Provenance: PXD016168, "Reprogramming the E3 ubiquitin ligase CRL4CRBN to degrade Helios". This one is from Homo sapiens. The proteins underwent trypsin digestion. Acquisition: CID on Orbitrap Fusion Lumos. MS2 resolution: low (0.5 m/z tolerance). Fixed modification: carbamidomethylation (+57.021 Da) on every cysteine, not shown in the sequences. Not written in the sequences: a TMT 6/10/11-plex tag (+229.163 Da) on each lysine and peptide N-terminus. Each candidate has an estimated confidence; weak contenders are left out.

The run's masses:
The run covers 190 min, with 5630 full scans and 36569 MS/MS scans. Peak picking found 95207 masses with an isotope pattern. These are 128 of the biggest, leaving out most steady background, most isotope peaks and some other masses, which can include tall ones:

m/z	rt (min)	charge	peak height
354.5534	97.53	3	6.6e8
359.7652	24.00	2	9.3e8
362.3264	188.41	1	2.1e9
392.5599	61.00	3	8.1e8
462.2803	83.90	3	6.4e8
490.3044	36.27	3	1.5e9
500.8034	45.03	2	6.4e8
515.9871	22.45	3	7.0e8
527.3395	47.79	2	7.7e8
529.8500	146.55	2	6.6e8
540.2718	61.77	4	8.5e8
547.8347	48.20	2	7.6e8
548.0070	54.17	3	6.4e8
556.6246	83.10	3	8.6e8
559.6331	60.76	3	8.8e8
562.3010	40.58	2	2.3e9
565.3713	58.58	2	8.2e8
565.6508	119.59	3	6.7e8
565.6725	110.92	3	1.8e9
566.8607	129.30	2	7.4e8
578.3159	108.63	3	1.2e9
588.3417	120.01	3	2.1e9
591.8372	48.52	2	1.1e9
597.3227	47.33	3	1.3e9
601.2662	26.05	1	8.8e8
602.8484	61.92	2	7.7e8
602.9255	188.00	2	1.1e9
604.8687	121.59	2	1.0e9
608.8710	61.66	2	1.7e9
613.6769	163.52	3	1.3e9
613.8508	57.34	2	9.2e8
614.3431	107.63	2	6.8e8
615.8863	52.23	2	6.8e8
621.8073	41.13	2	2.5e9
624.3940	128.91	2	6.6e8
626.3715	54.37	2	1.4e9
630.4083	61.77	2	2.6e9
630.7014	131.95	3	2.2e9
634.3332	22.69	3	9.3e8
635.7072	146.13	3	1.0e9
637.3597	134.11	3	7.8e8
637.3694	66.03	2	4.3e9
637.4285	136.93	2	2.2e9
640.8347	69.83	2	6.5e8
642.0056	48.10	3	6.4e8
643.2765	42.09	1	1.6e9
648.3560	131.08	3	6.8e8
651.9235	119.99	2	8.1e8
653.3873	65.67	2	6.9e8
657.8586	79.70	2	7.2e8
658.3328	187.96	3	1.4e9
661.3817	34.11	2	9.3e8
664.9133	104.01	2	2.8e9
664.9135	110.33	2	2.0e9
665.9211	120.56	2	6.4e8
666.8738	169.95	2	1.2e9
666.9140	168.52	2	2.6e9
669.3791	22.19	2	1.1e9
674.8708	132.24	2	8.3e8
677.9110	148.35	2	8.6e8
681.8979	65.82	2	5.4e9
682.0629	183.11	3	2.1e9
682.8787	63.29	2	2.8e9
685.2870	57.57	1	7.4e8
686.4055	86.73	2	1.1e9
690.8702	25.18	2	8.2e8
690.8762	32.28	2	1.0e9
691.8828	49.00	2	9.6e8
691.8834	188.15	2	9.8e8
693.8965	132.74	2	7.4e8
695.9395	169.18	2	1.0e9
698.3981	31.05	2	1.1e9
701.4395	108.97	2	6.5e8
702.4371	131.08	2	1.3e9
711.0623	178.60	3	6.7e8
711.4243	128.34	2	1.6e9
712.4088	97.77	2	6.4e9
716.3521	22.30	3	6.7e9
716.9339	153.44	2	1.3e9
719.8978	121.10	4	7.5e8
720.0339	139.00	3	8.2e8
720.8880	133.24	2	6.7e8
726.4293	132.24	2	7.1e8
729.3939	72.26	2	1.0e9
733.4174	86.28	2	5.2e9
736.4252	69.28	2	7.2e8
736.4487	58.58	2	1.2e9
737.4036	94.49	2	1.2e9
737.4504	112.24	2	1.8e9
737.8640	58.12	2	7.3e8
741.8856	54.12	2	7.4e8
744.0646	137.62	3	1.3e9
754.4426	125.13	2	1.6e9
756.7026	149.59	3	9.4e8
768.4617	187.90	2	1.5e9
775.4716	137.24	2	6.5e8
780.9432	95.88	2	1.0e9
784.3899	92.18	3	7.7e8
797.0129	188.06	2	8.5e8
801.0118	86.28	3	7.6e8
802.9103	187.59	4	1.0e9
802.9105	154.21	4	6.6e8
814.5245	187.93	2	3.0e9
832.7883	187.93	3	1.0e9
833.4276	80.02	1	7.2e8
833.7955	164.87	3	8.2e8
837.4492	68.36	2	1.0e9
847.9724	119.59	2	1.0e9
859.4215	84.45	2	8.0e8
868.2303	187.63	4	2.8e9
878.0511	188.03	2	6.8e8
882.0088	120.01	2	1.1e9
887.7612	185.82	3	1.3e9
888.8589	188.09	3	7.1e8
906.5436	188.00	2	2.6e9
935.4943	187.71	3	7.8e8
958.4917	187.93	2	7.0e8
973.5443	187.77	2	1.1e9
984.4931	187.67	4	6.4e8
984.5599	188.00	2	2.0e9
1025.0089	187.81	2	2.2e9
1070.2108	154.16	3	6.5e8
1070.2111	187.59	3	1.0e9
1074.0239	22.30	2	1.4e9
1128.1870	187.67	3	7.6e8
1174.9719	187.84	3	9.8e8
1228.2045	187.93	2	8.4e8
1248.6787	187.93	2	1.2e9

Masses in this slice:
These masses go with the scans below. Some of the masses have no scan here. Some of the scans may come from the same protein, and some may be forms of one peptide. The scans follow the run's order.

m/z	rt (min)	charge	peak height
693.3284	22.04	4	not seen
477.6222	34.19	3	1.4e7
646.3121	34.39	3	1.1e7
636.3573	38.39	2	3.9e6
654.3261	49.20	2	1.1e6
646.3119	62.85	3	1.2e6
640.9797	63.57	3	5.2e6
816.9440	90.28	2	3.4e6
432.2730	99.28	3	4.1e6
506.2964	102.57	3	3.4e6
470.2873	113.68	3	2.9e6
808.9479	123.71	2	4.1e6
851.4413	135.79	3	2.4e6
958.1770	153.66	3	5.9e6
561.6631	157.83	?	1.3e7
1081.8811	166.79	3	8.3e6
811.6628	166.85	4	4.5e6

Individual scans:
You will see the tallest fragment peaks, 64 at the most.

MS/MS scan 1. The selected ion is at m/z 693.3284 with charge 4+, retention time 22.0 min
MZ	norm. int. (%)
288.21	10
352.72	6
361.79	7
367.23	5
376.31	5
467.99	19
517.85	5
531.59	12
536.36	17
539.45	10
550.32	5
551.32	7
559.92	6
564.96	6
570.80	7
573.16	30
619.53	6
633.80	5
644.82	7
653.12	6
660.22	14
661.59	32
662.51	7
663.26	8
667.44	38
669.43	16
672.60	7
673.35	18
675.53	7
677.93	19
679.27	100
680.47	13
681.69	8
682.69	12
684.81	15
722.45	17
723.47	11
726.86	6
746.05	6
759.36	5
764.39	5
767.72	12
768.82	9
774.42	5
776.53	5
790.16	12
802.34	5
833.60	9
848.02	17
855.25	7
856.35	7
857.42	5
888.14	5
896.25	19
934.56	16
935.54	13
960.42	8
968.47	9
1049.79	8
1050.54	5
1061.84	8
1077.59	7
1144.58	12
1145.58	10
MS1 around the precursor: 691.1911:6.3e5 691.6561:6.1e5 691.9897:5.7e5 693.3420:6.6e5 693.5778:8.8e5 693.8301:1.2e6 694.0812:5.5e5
Fragment annotation: 376.31: y1 +K, 536.36: y2 +C, 673.35: y3 +H, 1077.59: y7, 539.45: y7(2+), 619.53: y8(2+) +C, 726.86: y10(2+) +SQ, 934.56: y14(2+), 1144.58: y17(2+) +YQE, 774.42: b4, 960.42: b6 +EG, 531.59: b7(2+) +T, 660.22: b9(2+) +PC, 767.72: b11(2+) +SQ, 896.25: b13(2+) +CP, 1049.79: b16(2+) +SGY
Call: RPYQEGTPCSQCPSGYHCK, 99%
Protein: Peptidase inhibitor 16 (PI16, Q6UXB8)

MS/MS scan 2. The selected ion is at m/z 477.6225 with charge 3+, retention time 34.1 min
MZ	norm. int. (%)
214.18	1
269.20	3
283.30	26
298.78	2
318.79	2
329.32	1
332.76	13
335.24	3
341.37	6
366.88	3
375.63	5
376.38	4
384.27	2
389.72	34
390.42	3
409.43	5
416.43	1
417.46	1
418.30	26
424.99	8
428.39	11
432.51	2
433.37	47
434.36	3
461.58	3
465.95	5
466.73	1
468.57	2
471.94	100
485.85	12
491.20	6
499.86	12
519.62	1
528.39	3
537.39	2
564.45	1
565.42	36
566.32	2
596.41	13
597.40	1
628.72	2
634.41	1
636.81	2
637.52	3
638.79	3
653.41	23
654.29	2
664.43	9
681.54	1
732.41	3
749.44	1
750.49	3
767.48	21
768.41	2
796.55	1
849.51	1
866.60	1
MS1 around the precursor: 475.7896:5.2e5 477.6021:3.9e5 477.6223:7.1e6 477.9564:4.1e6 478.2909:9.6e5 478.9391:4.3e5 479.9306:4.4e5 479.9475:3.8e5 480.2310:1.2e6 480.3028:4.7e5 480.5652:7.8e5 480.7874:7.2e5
Fragment annotation: 433.37: y2 +GK, 596.41: y3 +Y, 653.41: y4 +G, 767.48: y5 +N, 384.27: y5(2+), 428.39: b2 +VV, 565.42: b3 +H, 283.30: b3(2+), 664.43: b4 +V, 332.76: b4(2+), 389.72: b5(2+) +N, 418.30: b6(2+) +G, 499.86: b7(2+) +Y, 528.39: b8(2+) +G, 409.43: b6-H2O(2+), 537.39: a3, 471.94: prec-H2O(3+), 434.36: y2 iso1, 566.32: b3 iso1, 597.40: y3 iso1, 654.29: y4 iso1, 768.41: y5 iso1
Call: VVHVNGYGK, 99%
Protein: Dihydrolipoyl dehydrogenase, mitochondrial (DLD, P09622)

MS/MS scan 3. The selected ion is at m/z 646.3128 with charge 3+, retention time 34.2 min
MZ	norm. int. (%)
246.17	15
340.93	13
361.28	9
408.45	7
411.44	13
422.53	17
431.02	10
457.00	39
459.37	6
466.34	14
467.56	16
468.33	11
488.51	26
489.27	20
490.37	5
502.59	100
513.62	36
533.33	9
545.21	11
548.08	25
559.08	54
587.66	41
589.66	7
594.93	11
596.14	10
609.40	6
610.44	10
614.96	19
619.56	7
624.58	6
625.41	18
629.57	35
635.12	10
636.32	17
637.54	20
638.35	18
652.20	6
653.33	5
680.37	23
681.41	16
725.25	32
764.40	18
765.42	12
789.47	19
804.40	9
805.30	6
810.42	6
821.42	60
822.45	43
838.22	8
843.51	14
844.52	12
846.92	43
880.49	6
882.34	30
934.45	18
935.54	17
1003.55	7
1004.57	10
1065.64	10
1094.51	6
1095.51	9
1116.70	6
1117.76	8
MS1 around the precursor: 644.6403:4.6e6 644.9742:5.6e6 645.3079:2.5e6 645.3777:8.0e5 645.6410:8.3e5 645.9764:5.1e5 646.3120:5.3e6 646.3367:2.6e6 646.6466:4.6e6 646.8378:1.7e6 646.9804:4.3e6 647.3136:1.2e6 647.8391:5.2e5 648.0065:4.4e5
Fragment annotation: 246.17: y2 +AR, 361.28: y3 +D, 489.27: y4 +Q, 636.32: y5 +M[+15.9949], 764.40: y6 +Q, 821.42: y7 +G, 411.44: y7(2+), 934.45: y8 +L, 1094.51: y9 +C, 548.08: y9(2+), 629.57: y10(2+) +Y, 609.40: b3 +HEL, 680.37: b4 +A, 340.93: b4(2+), 843.51: b5 +Y, 422.53: b5(2+), 1003.55: b6 +C, 502.59: b6(2+), 1116.70: b7 +L, 559.08: b7(2+), 587.66: b8(2+) +G, 725.25: b10(2+) +QM[+15.9949], 804.40: y7-NH3, 490.37: y4 iso1
Call: HELAYCLGQM[+15.9949]QDAR, 99%
Protein: Deoxyhypusine hydroxylase (DOHH, Q9BU89)

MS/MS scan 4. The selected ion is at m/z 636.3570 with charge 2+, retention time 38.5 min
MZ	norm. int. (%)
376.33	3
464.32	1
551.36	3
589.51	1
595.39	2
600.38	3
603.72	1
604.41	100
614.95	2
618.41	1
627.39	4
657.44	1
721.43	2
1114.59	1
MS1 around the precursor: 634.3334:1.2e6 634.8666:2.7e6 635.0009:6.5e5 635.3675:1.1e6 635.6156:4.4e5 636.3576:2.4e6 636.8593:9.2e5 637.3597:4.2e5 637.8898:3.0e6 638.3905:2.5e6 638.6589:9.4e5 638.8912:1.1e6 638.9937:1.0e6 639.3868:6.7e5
Fragment annotation: 376.33: y1 +K, 464.32: b2 +SF, 551.36: b3 +S, 627.39: prec-H2O(2+)
Call: SFSPTM[+15.9949]K, 90%
Protein: Protein strawberry notch homolog 1 (SBNO1, A3KN83)

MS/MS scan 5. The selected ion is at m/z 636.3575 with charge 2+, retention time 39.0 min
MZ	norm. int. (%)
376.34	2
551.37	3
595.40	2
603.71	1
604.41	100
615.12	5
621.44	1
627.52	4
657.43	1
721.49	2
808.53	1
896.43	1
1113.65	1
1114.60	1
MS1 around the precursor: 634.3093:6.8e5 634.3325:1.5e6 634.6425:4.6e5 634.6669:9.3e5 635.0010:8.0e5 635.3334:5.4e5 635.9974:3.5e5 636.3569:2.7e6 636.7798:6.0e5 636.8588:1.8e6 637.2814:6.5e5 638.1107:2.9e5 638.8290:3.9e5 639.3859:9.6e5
Fragment annotation: 376.34: y1 +K, 551.37: b3 +SFS, 627.52: prec-H2O(2+)
Call: SFSPTM[+15.9949]K, 90%
Protein: Protein strawberry notch homolog 1 (SBNO1, A3KN83)

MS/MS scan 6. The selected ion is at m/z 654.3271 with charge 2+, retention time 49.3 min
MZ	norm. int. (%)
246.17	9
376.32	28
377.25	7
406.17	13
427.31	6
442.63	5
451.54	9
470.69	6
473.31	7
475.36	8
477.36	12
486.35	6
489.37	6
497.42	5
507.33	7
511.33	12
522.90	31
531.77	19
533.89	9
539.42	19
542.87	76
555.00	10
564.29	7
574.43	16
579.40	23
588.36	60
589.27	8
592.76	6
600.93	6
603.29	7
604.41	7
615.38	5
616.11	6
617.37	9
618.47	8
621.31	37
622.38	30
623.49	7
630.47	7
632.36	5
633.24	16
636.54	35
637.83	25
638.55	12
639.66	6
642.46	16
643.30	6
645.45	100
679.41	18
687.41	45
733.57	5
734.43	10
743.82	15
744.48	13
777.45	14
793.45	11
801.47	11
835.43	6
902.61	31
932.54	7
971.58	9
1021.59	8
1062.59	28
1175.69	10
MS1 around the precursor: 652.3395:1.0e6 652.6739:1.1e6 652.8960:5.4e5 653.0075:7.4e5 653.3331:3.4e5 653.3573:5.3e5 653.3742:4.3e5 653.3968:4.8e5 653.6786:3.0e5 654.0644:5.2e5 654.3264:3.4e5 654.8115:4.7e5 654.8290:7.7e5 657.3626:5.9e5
Fragment annotation: 246.17: y2 +LN, 406.17: y3 +C, 507.33: y4 +T, 564.29: y5 +G, 621.31: y6 +G, 734.43: y7 +L, 835.43: y8 +T, 473.31: b2 +NE, 574.43: b3 +T, 687.41: b4 +L, 744.48: b5 +G, 801.47: b6 +G, 902.61: b7 +T, 1062.59: b8 +C, 1175.69: b9 +L, 489.37: y4-H2O, 603.29: y6-H2O, 645.45: prec-H2O(2+)
Call: NETLGGTCLN, 99%
Protein: Dihydrolipoyl dehydrogenase, mitochondrial (DLD, P09622)

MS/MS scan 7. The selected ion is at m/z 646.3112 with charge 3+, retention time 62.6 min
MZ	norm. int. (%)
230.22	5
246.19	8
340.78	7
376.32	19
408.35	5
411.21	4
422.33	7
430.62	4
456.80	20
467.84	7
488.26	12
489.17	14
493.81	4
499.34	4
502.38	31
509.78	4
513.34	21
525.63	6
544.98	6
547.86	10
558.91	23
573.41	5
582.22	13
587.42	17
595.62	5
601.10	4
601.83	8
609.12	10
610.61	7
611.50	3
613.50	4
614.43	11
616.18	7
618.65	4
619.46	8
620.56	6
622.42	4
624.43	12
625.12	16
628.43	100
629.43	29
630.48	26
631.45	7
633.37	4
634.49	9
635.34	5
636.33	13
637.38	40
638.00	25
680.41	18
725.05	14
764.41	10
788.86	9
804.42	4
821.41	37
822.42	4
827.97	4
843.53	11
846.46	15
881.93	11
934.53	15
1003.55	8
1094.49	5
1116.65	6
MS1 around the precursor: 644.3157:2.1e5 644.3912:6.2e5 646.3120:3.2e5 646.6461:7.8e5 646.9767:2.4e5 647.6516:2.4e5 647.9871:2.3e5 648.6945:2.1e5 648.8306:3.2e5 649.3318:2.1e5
The same precursor as scan 3, but 28 min later. The peaks in common include scan 3's y4, y5, y6, y7, y7(2+), y8, y9 and y9(2+).
Fragment annotation: 246.19: y2 +AR, 489.17: y4 +QD, 636.33: y5 +M[+15.9949], 764.41: y6 +Q, 821.41: y7 +G, 411.21: y7(2+), 934.53: y8 +L, 467.84: y8(2+), 1094.49: y9 +C, 547.86: y9(2+), 680.41: b4, 340.78: b4(2+), 843.53: b5 +Y, 422.33: b5(2+), 1003.55: b6 +C, 502.38: b6(2+), 1116.65: b7 +L, 558.91: b7(2+), 587.42: b8(2+) +G, 725.05: b10(2+) +QM[+15.9949], 788.86: b11(2+) +Q, 846.46: b12(2+) +D, 881.93: b13(2+) +A, 804.42: y7-NH3, 822.42: y7 iso1
Call: HELAYCLGQM[+15.9949]QDAR, 99%
Protein: Deoxyhypusine hydroxylase (DOHH, Q9BU89)

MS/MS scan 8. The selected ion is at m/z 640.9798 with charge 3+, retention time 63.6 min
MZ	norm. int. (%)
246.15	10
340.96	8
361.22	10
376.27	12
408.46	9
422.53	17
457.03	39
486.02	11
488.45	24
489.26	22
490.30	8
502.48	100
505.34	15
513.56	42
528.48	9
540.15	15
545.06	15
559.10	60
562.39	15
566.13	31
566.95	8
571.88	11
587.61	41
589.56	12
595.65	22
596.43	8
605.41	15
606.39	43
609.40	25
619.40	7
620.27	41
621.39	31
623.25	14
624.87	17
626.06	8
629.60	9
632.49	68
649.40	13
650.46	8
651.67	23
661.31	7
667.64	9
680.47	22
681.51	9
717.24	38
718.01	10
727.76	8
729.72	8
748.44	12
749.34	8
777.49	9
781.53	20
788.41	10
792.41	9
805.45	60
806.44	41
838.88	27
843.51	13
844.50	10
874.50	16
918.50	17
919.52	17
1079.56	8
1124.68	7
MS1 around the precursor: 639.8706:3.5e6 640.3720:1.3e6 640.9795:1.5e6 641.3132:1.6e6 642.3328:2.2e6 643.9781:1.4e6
Against scan 7, this peptide measures about 15.99 Da lighter. The peaks in common include that scan's b4(2+), b5, b5(2+), b6(2+), b7(2+), b8(2+), y2 and y4. Shifted by that mass, divided by the ion's charge: that scan's b10(2+) to 717.24, y5 to 620.27, y6 to 748.44, y7 to 805.45, y8 to 918.50.
Fragment annotation: 246.15: y2 +AR, 361.22: y3 +D, 489.26: y4 +Q, 620.27: y5 +M, 748.44: y6 +Q, 805.45: y7 +G, 918.50: y8 +L, 609.40: b3 +HEL, 680.47: b4 +A, 340.96: b4(2+), 843.51: b5 +Y, 422.53: b5(2+), 502.48: b6(2+) +C, 559.10: b7(2+) +L, 587.61: b8(2+) +G, 651.67: b9(2+) +Q, 717.24: b10(2+) +M, 788.41: y7-NH3, 490.30: y4 iso1, 681.51: b4 iso1
Call: HELAYCLGQMQDAR, 99%
Protein: Deoxyhypusine hydroxylase (DOHH, Q9BU89)

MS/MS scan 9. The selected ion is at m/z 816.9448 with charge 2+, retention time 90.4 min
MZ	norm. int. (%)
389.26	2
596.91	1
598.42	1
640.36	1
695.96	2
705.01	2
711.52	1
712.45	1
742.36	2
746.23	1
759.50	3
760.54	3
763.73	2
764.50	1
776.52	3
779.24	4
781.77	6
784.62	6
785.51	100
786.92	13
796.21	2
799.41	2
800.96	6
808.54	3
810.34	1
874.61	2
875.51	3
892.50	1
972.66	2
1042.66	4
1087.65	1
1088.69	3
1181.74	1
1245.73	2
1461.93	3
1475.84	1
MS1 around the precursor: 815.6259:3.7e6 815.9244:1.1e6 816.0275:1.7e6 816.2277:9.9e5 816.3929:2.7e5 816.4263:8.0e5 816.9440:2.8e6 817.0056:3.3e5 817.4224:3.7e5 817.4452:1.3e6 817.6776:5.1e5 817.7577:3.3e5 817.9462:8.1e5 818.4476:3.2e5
Fragment annotation: 389.26: y3 +TLR, 759.50: y7, 874.61: b6, 1042.66: b8 +PA
Call: GM[+15.9949]VELVPASDTLR, 70%; else none of these, 30%
Protein: Phosphatidylinositol 4-phosphate 3-kinase C2 domain-containing subunit alpha (PIK3C2A, O00443), if the peptide is right

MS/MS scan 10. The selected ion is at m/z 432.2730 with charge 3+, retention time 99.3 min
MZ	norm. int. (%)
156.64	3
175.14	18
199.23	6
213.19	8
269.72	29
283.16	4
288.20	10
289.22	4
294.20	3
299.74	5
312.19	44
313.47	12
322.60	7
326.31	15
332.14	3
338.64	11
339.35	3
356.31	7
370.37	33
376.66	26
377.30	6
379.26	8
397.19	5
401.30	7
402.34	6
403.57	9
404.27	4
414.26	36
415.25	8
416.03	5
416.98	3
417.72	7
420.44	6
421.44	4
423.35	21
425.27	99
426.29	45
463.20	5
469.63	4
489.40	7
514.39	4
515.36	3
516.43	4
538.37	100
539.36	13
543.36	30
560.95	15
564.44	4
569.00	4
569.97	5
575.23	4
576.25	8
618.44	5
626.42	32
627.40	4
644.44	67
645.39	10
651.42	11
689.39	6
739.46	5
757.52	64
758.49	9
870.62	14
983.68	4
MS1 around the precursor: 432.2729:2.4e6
Fragment annotation: 175.14: y1 +R, 312.19: y2 +H, 156.64: y2(2+), 425.27: y3 +I, 213.19: y3(2+), 538.37: y4 +L, 269.72: y4(2+), 651.42: y5 +L, 326.31: y5(2+), 376.66: y6(2+) +T, 414.26: b2 +AL, 543.36: b3 +E, 644.44: b4 +T, 757.52: b5 +L, 379.26: b5(2+), 870.62: b6 +L, 983.68: b7 +I, 560.95: b8(2+) +H, 294.20: y2-H2O, 626.42: b4-H2O, 739.46: b5-H2O, 370.37: b5-H2O(2+), 415.25: b2 iso1, 539.36: y4 iso1, 627.40: b4-H2O iso1, 645.39: b4 iso1, 758.49: b5 iso1
Call: ALETLLIHR, 99%
Protein: Delta-1-pyrroline-5-carboxylate synthase (ALDH18A1, P54886)

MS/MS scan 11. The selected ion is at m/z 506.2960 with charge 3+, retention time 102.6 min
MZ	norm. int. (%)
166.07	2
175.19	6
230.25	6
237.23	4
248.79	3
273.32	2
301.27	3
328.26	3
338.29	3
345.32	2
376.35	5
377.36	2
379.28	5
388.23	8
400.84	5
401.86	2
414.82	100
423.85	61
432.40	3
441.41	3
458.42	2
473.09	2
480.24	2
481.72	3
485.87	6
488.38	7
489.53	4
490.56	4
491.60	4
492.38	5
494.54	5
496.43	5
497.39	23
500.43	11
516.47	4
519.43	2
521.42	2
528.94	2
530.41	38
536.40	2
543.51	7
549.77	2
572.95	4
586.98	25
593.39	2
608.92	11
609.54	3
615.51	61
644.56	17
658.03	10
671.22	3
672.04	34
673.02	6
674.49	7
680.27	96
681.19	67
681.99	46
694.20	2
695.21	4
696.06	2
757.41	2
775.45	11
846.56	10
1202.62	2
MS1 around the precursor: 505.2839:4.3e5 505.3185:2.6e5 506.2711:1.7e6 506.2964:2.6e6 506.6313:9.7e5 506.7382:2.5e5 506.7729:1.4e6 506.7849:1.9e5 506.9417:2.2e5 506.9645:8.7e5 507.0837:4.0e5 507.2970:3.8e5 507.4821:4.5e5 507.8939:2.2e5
Fragment annotation: 175.19: y1 +R, 345.32: y3 +GL, 458.42: y4 +I, 846.56: y7 +VCE, 423.85: y7(2+), 608.92: y11(2+), 301.27: b1 +A, 388.23: b2 +S, 530.41: b8(2+), 586.98: b9(2+) +I, 615.51: b10(2+) +G, 672.04: b11(2+) +L, 328.26: y3-NH3, 441.41: y4-NH3, 414.82: y7-H2O(2+), 521.42: b8-H2O(2+)
Call: ASLGLVCEIGLR, 98%
Protein: Protein strawberry notch homolog 1 (SBNO1, A3KN83)

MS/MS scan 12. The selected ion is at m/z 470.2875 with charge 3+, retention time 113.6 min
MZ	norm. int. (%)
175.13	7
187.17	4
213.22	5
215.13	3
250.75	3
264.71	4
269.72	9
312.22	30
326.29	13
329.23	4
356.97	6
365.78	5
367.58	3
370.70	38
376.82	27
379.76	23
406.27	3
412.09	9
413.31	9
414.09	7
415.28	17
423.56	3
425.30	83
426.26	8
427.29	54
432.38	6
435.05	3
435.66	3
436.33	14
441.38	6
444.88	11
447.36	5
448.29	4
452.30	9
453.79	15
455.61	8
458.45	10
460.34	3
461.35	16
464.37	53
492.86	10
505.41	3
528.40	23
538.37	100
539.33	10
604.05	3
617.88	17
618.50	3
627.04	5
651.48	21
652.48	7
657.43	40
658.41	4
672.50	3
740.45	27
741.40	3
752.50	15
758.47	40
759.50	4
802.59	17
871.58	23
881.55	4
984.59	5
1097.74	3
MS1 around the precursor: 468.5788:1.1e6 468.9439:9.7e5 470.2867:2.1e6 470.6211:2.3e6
Relative to scan 10, the neutral mass is about 114.04 Da heavier. Shared peaks include scan 10's y2, y3, y3(2+), y4, y4(2+), y5, y5(2+) and y6(2+). Moved by the same mass, divided by the ion's charge: that scan's b2 to 528.40 (b3 here), b3 to 657.43 (b4 here), b4 to 758.47 (b5 here), b5 to 871.58 (b6 here), b5(2+) to 436.33 (b6(2+) here).
Fragment annotation: 175.13: y1 +R, 312.22: y2 +H, 425.30: y3 +I, 213.22: y3(2+), 538.37: y4 +L, 269.72: y4(2+), 651.48: y5 +L, 326.29: y5(2+), 752.50: y6 +T, 376.82: y6(2+), 881.55: y7 +E, 441.38: y7(2+), 415.28: b2 +NA, 528.40: b3 +L, 657.43: b4 +E, 758.47: b5 +T, 379.76: b5(2+), 871.58: b6 +L, 436.33: b6(2+), 984.59: b7 +L, 492.86: b7(2+), 1097.74: b8 +I, 617.88: b9(2+) +H, 432.38: y7-H2O(2+), 740.45: b5-H2O, 370.70: b5-H2O(2+), 427.29: b6-H2O(2+), 464.37: prec-H2O(3+), 426.26: y3 iso1, 539.33: y4 iso1, 652.48: y5 iso1, 658.41: b4 iso1, 759.50: b5 iso1
Call: NALETLLIHR, 99%
Protein: Delta-1-pyrroline-5-carboxylate synthase (ALDH18A1, P54886)

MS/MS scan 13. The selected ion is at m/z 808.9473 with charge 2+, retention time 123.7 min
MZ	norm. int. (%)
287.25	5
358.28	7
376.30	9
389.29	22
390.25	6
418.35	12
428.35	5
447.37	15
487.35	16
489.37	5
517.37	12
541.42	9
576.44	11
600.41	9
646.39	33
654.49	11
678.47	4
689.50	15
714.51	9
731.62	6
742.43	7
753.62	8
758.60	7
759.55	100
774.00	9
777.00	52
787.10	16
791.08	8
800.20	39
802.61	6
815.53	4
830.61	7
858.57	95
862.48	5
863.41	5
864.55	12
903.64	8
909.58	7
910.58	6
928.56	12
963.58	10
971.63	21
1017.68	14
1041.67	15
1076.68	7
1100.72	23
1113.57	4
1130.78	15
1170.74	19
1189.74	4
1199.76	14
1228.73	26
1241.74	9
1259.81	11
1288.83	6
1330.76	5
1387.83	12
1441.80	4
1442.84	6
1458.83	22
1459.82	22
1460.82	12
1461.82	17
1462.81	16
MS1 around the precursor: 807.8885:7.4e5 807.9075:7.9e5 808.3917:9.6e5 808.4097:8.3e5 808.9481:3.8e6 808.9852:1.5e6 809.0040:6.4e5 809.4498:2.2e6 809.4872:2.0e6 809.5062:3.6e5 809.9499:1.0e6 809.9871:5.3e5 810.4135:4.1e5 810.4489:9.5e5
Fragment annotation: 389.29: y3 +TLR, 858.57: y8, 971.63: y9 +L, 1100.72: y10 +E, 1199.76: y11 +V, 600.41: y11(2+), 1330.76: y12 +M, 287.25: b1 +G, 418.35: b2 +M, 517.37: b3 +V, 646.39: b4 +E, 1113.57: b9, 1228.73: b10 +D, 1442.84: b12 +TL, 487.35: y4-NH3, 742.43: y7-NH3, 489.37: a3, 731.62: a5, 830.61: a6, 759.55: b5 or y7, 800.20: prec-H2O(2+)
Call: GMVELVPASDTLR, 99%
Protein: Phosphatidylinositol 4-phosphate 3-kinase C2 domain-containing subunit alpha (PIK3C2A, O00443)

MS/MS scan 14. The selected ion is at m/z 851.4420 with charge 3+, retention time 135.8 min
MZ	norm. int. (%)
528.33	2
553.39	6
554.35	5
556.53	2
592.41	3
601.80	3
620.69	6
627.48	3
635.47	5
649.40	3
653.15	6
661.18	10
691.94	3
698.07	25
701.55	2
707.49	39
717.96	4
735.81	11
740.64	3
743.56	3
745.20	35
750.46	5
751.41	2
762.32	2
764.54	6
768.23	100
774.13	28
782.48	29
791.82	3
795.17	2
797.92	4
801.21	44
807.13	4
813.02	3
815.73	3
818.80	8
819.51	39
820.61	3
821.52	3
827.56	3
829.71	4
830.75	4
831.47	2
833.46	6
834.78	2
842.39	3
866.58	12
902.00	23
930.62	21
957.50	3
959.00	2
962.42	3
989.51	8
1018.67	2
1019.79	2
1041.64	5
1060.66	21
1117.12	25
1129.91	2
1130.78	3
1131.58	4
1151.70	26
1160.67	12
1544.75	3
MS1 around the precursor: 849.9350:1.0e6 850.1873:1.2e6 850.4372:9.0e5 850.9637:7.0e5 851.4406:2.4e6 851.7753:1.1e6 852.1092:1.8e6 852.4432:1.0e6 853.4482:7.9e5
Fragment annotation: 750.46: y7, 989.51: y10 +PAA, 528.33: b6(2+), 592.41: b7(2+) +Q, 661.18: b8(2+) +H, 717.96: b10(2+) +GG, 782.48: b11(2+) +E, 866.58: b13(2+) +PA, 902.00: b14(2+) +A, 930.62: b15(2+) +G, 1060.66: b17(2+) +PY, 707.49: b17(3+), 1117.12: b18(2+) +L, 745.20: b18(3+), 1160.67: b19(2+) +S, 1151.70: b19-H2O(2+), 768.23: b19-H2O(3+), 751.41: y7 iso1
Call: RLEWLQQHGGEPAAGPYLSVD, 99%
Protein: Deoxyhypusine hydroxylase (DOHH, Q9BU89)

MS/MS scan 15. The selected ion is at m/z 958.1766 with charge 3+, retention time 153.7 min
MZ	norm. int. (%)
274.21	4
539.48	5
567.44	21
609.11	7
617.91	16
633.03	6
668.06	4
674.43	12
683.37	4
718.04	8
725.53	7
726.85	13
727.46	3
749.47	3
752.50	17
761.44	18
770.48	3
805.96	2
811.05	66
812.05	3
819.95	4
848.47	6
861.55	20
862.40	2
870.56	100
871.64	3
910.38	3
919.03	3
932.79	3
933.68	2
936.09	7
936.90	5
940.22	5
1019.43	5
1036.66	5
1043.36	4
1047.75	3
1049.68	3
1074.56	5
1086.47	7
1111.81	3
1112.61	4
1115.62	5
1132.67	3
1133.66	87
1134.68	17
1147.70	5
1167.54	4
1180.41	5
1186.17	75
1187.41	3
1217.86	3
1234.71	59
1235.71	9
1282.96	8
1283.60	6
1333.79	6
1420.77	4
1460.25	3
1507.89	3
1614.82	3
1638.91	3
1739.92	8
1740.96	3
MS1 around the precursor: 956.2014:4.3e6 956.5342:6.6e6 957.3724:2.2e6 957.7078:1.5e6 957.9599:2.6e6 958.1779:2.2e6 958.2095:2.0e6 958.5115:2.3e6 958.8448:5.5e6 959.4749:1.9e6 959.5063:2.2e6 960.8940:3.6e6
Fragment annotation: 539.48: y2 +YK, 725.53: y3 +W, 1036.66: y6 +PDV, 1133.66: y7 +P, 567.44: y7(2+), 1234.71: y8 +T, 1333.79: y9 +V, 1420.77: y10 +S, 1507.89: y11 +S, 811.05: y12(2+) +L, 749.47: b5, 848.47: b6 +V, 683.37: b11(2+), 726.85: b12(2+) +S, 770.48: b13(2+) +S, 1638.91: b14 +V, 819.95: b14(2+), 1739.92: b15 +T, 870.56: b15(2+), 919.03: b16(2+) +P, 1074.56: b19(2+) +PDV, 1167.54: b20(2+) +W, 1115.62: y7-H2O, 674.43: b11-H2O(2+), 718.04: b12-H2O(2+), 761.44: b13-H2O(2+), 861.55: b15-H2O(2+), 617.91: y8(2+) or b10-H2O(2+), 1134.68: y7 iso1, 1235.71: y8 iso1, 1740.96: b15 iso1
Call: HPDAVVETSSLSSVTPPDVWYK, 99%
Protein: Protein strawberry notch homolog 1 (SBNO1, A3KN83)

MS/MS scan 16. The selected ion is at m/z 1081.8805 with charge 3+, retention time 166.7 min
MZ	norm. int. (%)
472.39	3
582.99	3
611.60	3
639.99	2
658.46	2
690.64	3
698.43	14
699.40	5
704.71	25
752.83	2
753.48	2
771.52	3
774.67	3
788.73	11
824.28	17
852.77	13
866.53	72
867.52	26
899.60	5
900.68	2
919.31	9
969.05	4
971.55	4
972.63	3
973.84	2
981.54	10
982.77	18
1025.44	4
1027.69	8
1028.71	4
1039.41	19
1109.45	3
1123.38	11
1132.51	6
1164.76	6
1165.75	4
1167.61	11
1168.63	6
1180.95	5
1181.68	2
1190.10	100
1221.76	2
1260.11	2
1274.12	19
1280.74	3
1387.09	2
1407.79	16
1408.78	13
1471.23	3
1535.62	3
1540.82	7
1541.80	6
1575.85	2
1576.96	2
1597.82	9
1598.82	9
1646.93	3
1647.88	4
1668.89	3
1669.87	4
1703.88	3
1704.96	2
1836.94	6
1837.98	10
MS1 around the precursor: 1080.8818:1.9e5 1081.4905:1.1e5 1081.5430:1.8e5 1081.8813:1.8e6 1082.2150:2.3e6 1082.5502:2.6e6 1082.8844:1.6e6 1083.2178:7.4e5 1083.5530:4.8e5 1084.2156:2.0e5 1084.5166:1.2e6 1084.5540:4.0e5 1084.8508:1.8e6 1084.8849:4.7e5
Fragment annotation: 698.43: y6, 866.53: y8 +PA, 981.54: y9 +D, 1167.61: y11 +SV, 1280.74: y12 +L, 1540.82: y14 +PY, 1597.82: y15 +G, 1668.89: y16 +A, 1836.94: y18 +PA, 919.31: y18(2+), 472.39: b2 +LE, 658.46: b3 +W, 771.52: b4 +L, 899.60: b5 +Q, 1027.69: b6 +Q, 1164.76: b7 +H, 582.99: b7(2+), 1221.76: b8 +G, 611.60: b8(2+), 639.99: b9(2+) +G, 1407.79: b10 +E, 704.71: b10(2+), 1575.85: b12 +PA, 788.73: b12(2+), 1646.93: b13 +A, 824.28: b13(2+), 1703.88: b14 +G, 852.77: b14(2+), 982.77: b16(2+) +PY, 1039.41: b17(2+) +L, 1190.10: b20(2+) +SVD, 1274.12: b22(2+) +PA, 1535.62: b27(2+), 1123.38: b19-H2O(2+), 699.40: y6 iso1, 867.52: y8 iso1, 900.68: b5 iso1, 1028.71: b6 iso1, 1165.75: b7 iso1, 1168.63: y11 iso1, 1408.78: b10 iso1, 1541.80: y14 iso1, 1576.96: b12 iso1, 1598.82: y15 iso1, 1647.88: b13 iso1, 1669.87: y16 iso1, 1704.96: b14 iso1
Call: LEWLQQHGGEPAAGPYLSVDPAPPAEER, 99%
Protein: Deoxyhypusine hydroxylase (DOHH, Q9BU89)

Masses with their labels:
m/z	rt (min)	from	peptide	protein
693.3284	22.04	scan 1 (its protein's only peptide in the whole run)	RPYQEGTPCSQCPSGYHCK	PI16 (rests on one peptide)
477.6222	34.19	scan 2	VVHVNGYGK	DLD
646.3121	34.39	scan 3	HELAYCLGQM[+15.9949]QDAR	DOHH
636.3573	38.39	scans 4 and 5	SFSPTM[+15.9949]K	SBNO1
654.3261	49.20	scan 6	NETLGGTCLN	DLD
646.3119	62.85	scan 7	HELAYCLGQM[+15.9949]QDAR	DOHH
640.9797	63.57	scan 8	HELAYCLGQMQDAR	DOHH
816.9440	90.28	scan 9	GM[+15.9949]VELVPASDTLR (uncertain)	PIK3C2A, if the peptide is right
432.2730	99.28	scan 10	ALETLLIHR	ALDH18A1
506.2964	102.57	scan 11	ASLGLVCEIGLR	SBNO1
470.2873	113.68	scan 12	NALETLLIHR	ALDH18A1
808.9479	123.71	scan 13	GMVELVPASDTLR	PIK3C2A
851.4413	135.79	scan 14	RLEWLQQHGGEPAAGPYLSVD	DOHH
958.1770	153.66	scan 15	HPDAVVETSSLSSVTPPDVWYK	SBNO1
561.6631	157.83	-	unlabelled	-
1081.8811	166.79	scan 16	LEWLQQHGGEPAAGPYLSVDPAPPAEER	DOHH
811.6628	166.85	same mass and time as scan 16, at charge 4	LEWLQQHGGEPAAGPYLSVDPAPPAEER	DOHH

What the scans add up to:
- Scans 2 and 6: 2 peptides of Dihydrolipoyl dehydrogenase, mitochondrial (DLD, P09622). These scans cover residues 73-82 and 147-155 of its 509 residues.
- Scans 3, 7, 8, 14 and 16: 3 peptides of Deoxyhypusine hydroxylase (DOHH, Q9BU89). These scans cover residues 56-69 and 128-156 of its 302 residues.
- Scans 4, 5, 11 and 15: 3 peptides of Protein strawberry notch homolog 1 (SBNO1, A3KN83). These scans cover residues 212-218, 256-277 and 1289-1300 of its 1393 residues.
- Scans 10 and 12: 2 peptides of Delta-1-pyrroline-5-carboxylate synthase (ALDH18A1, P54886). These scans cover residues 613-622 of its 795 residues.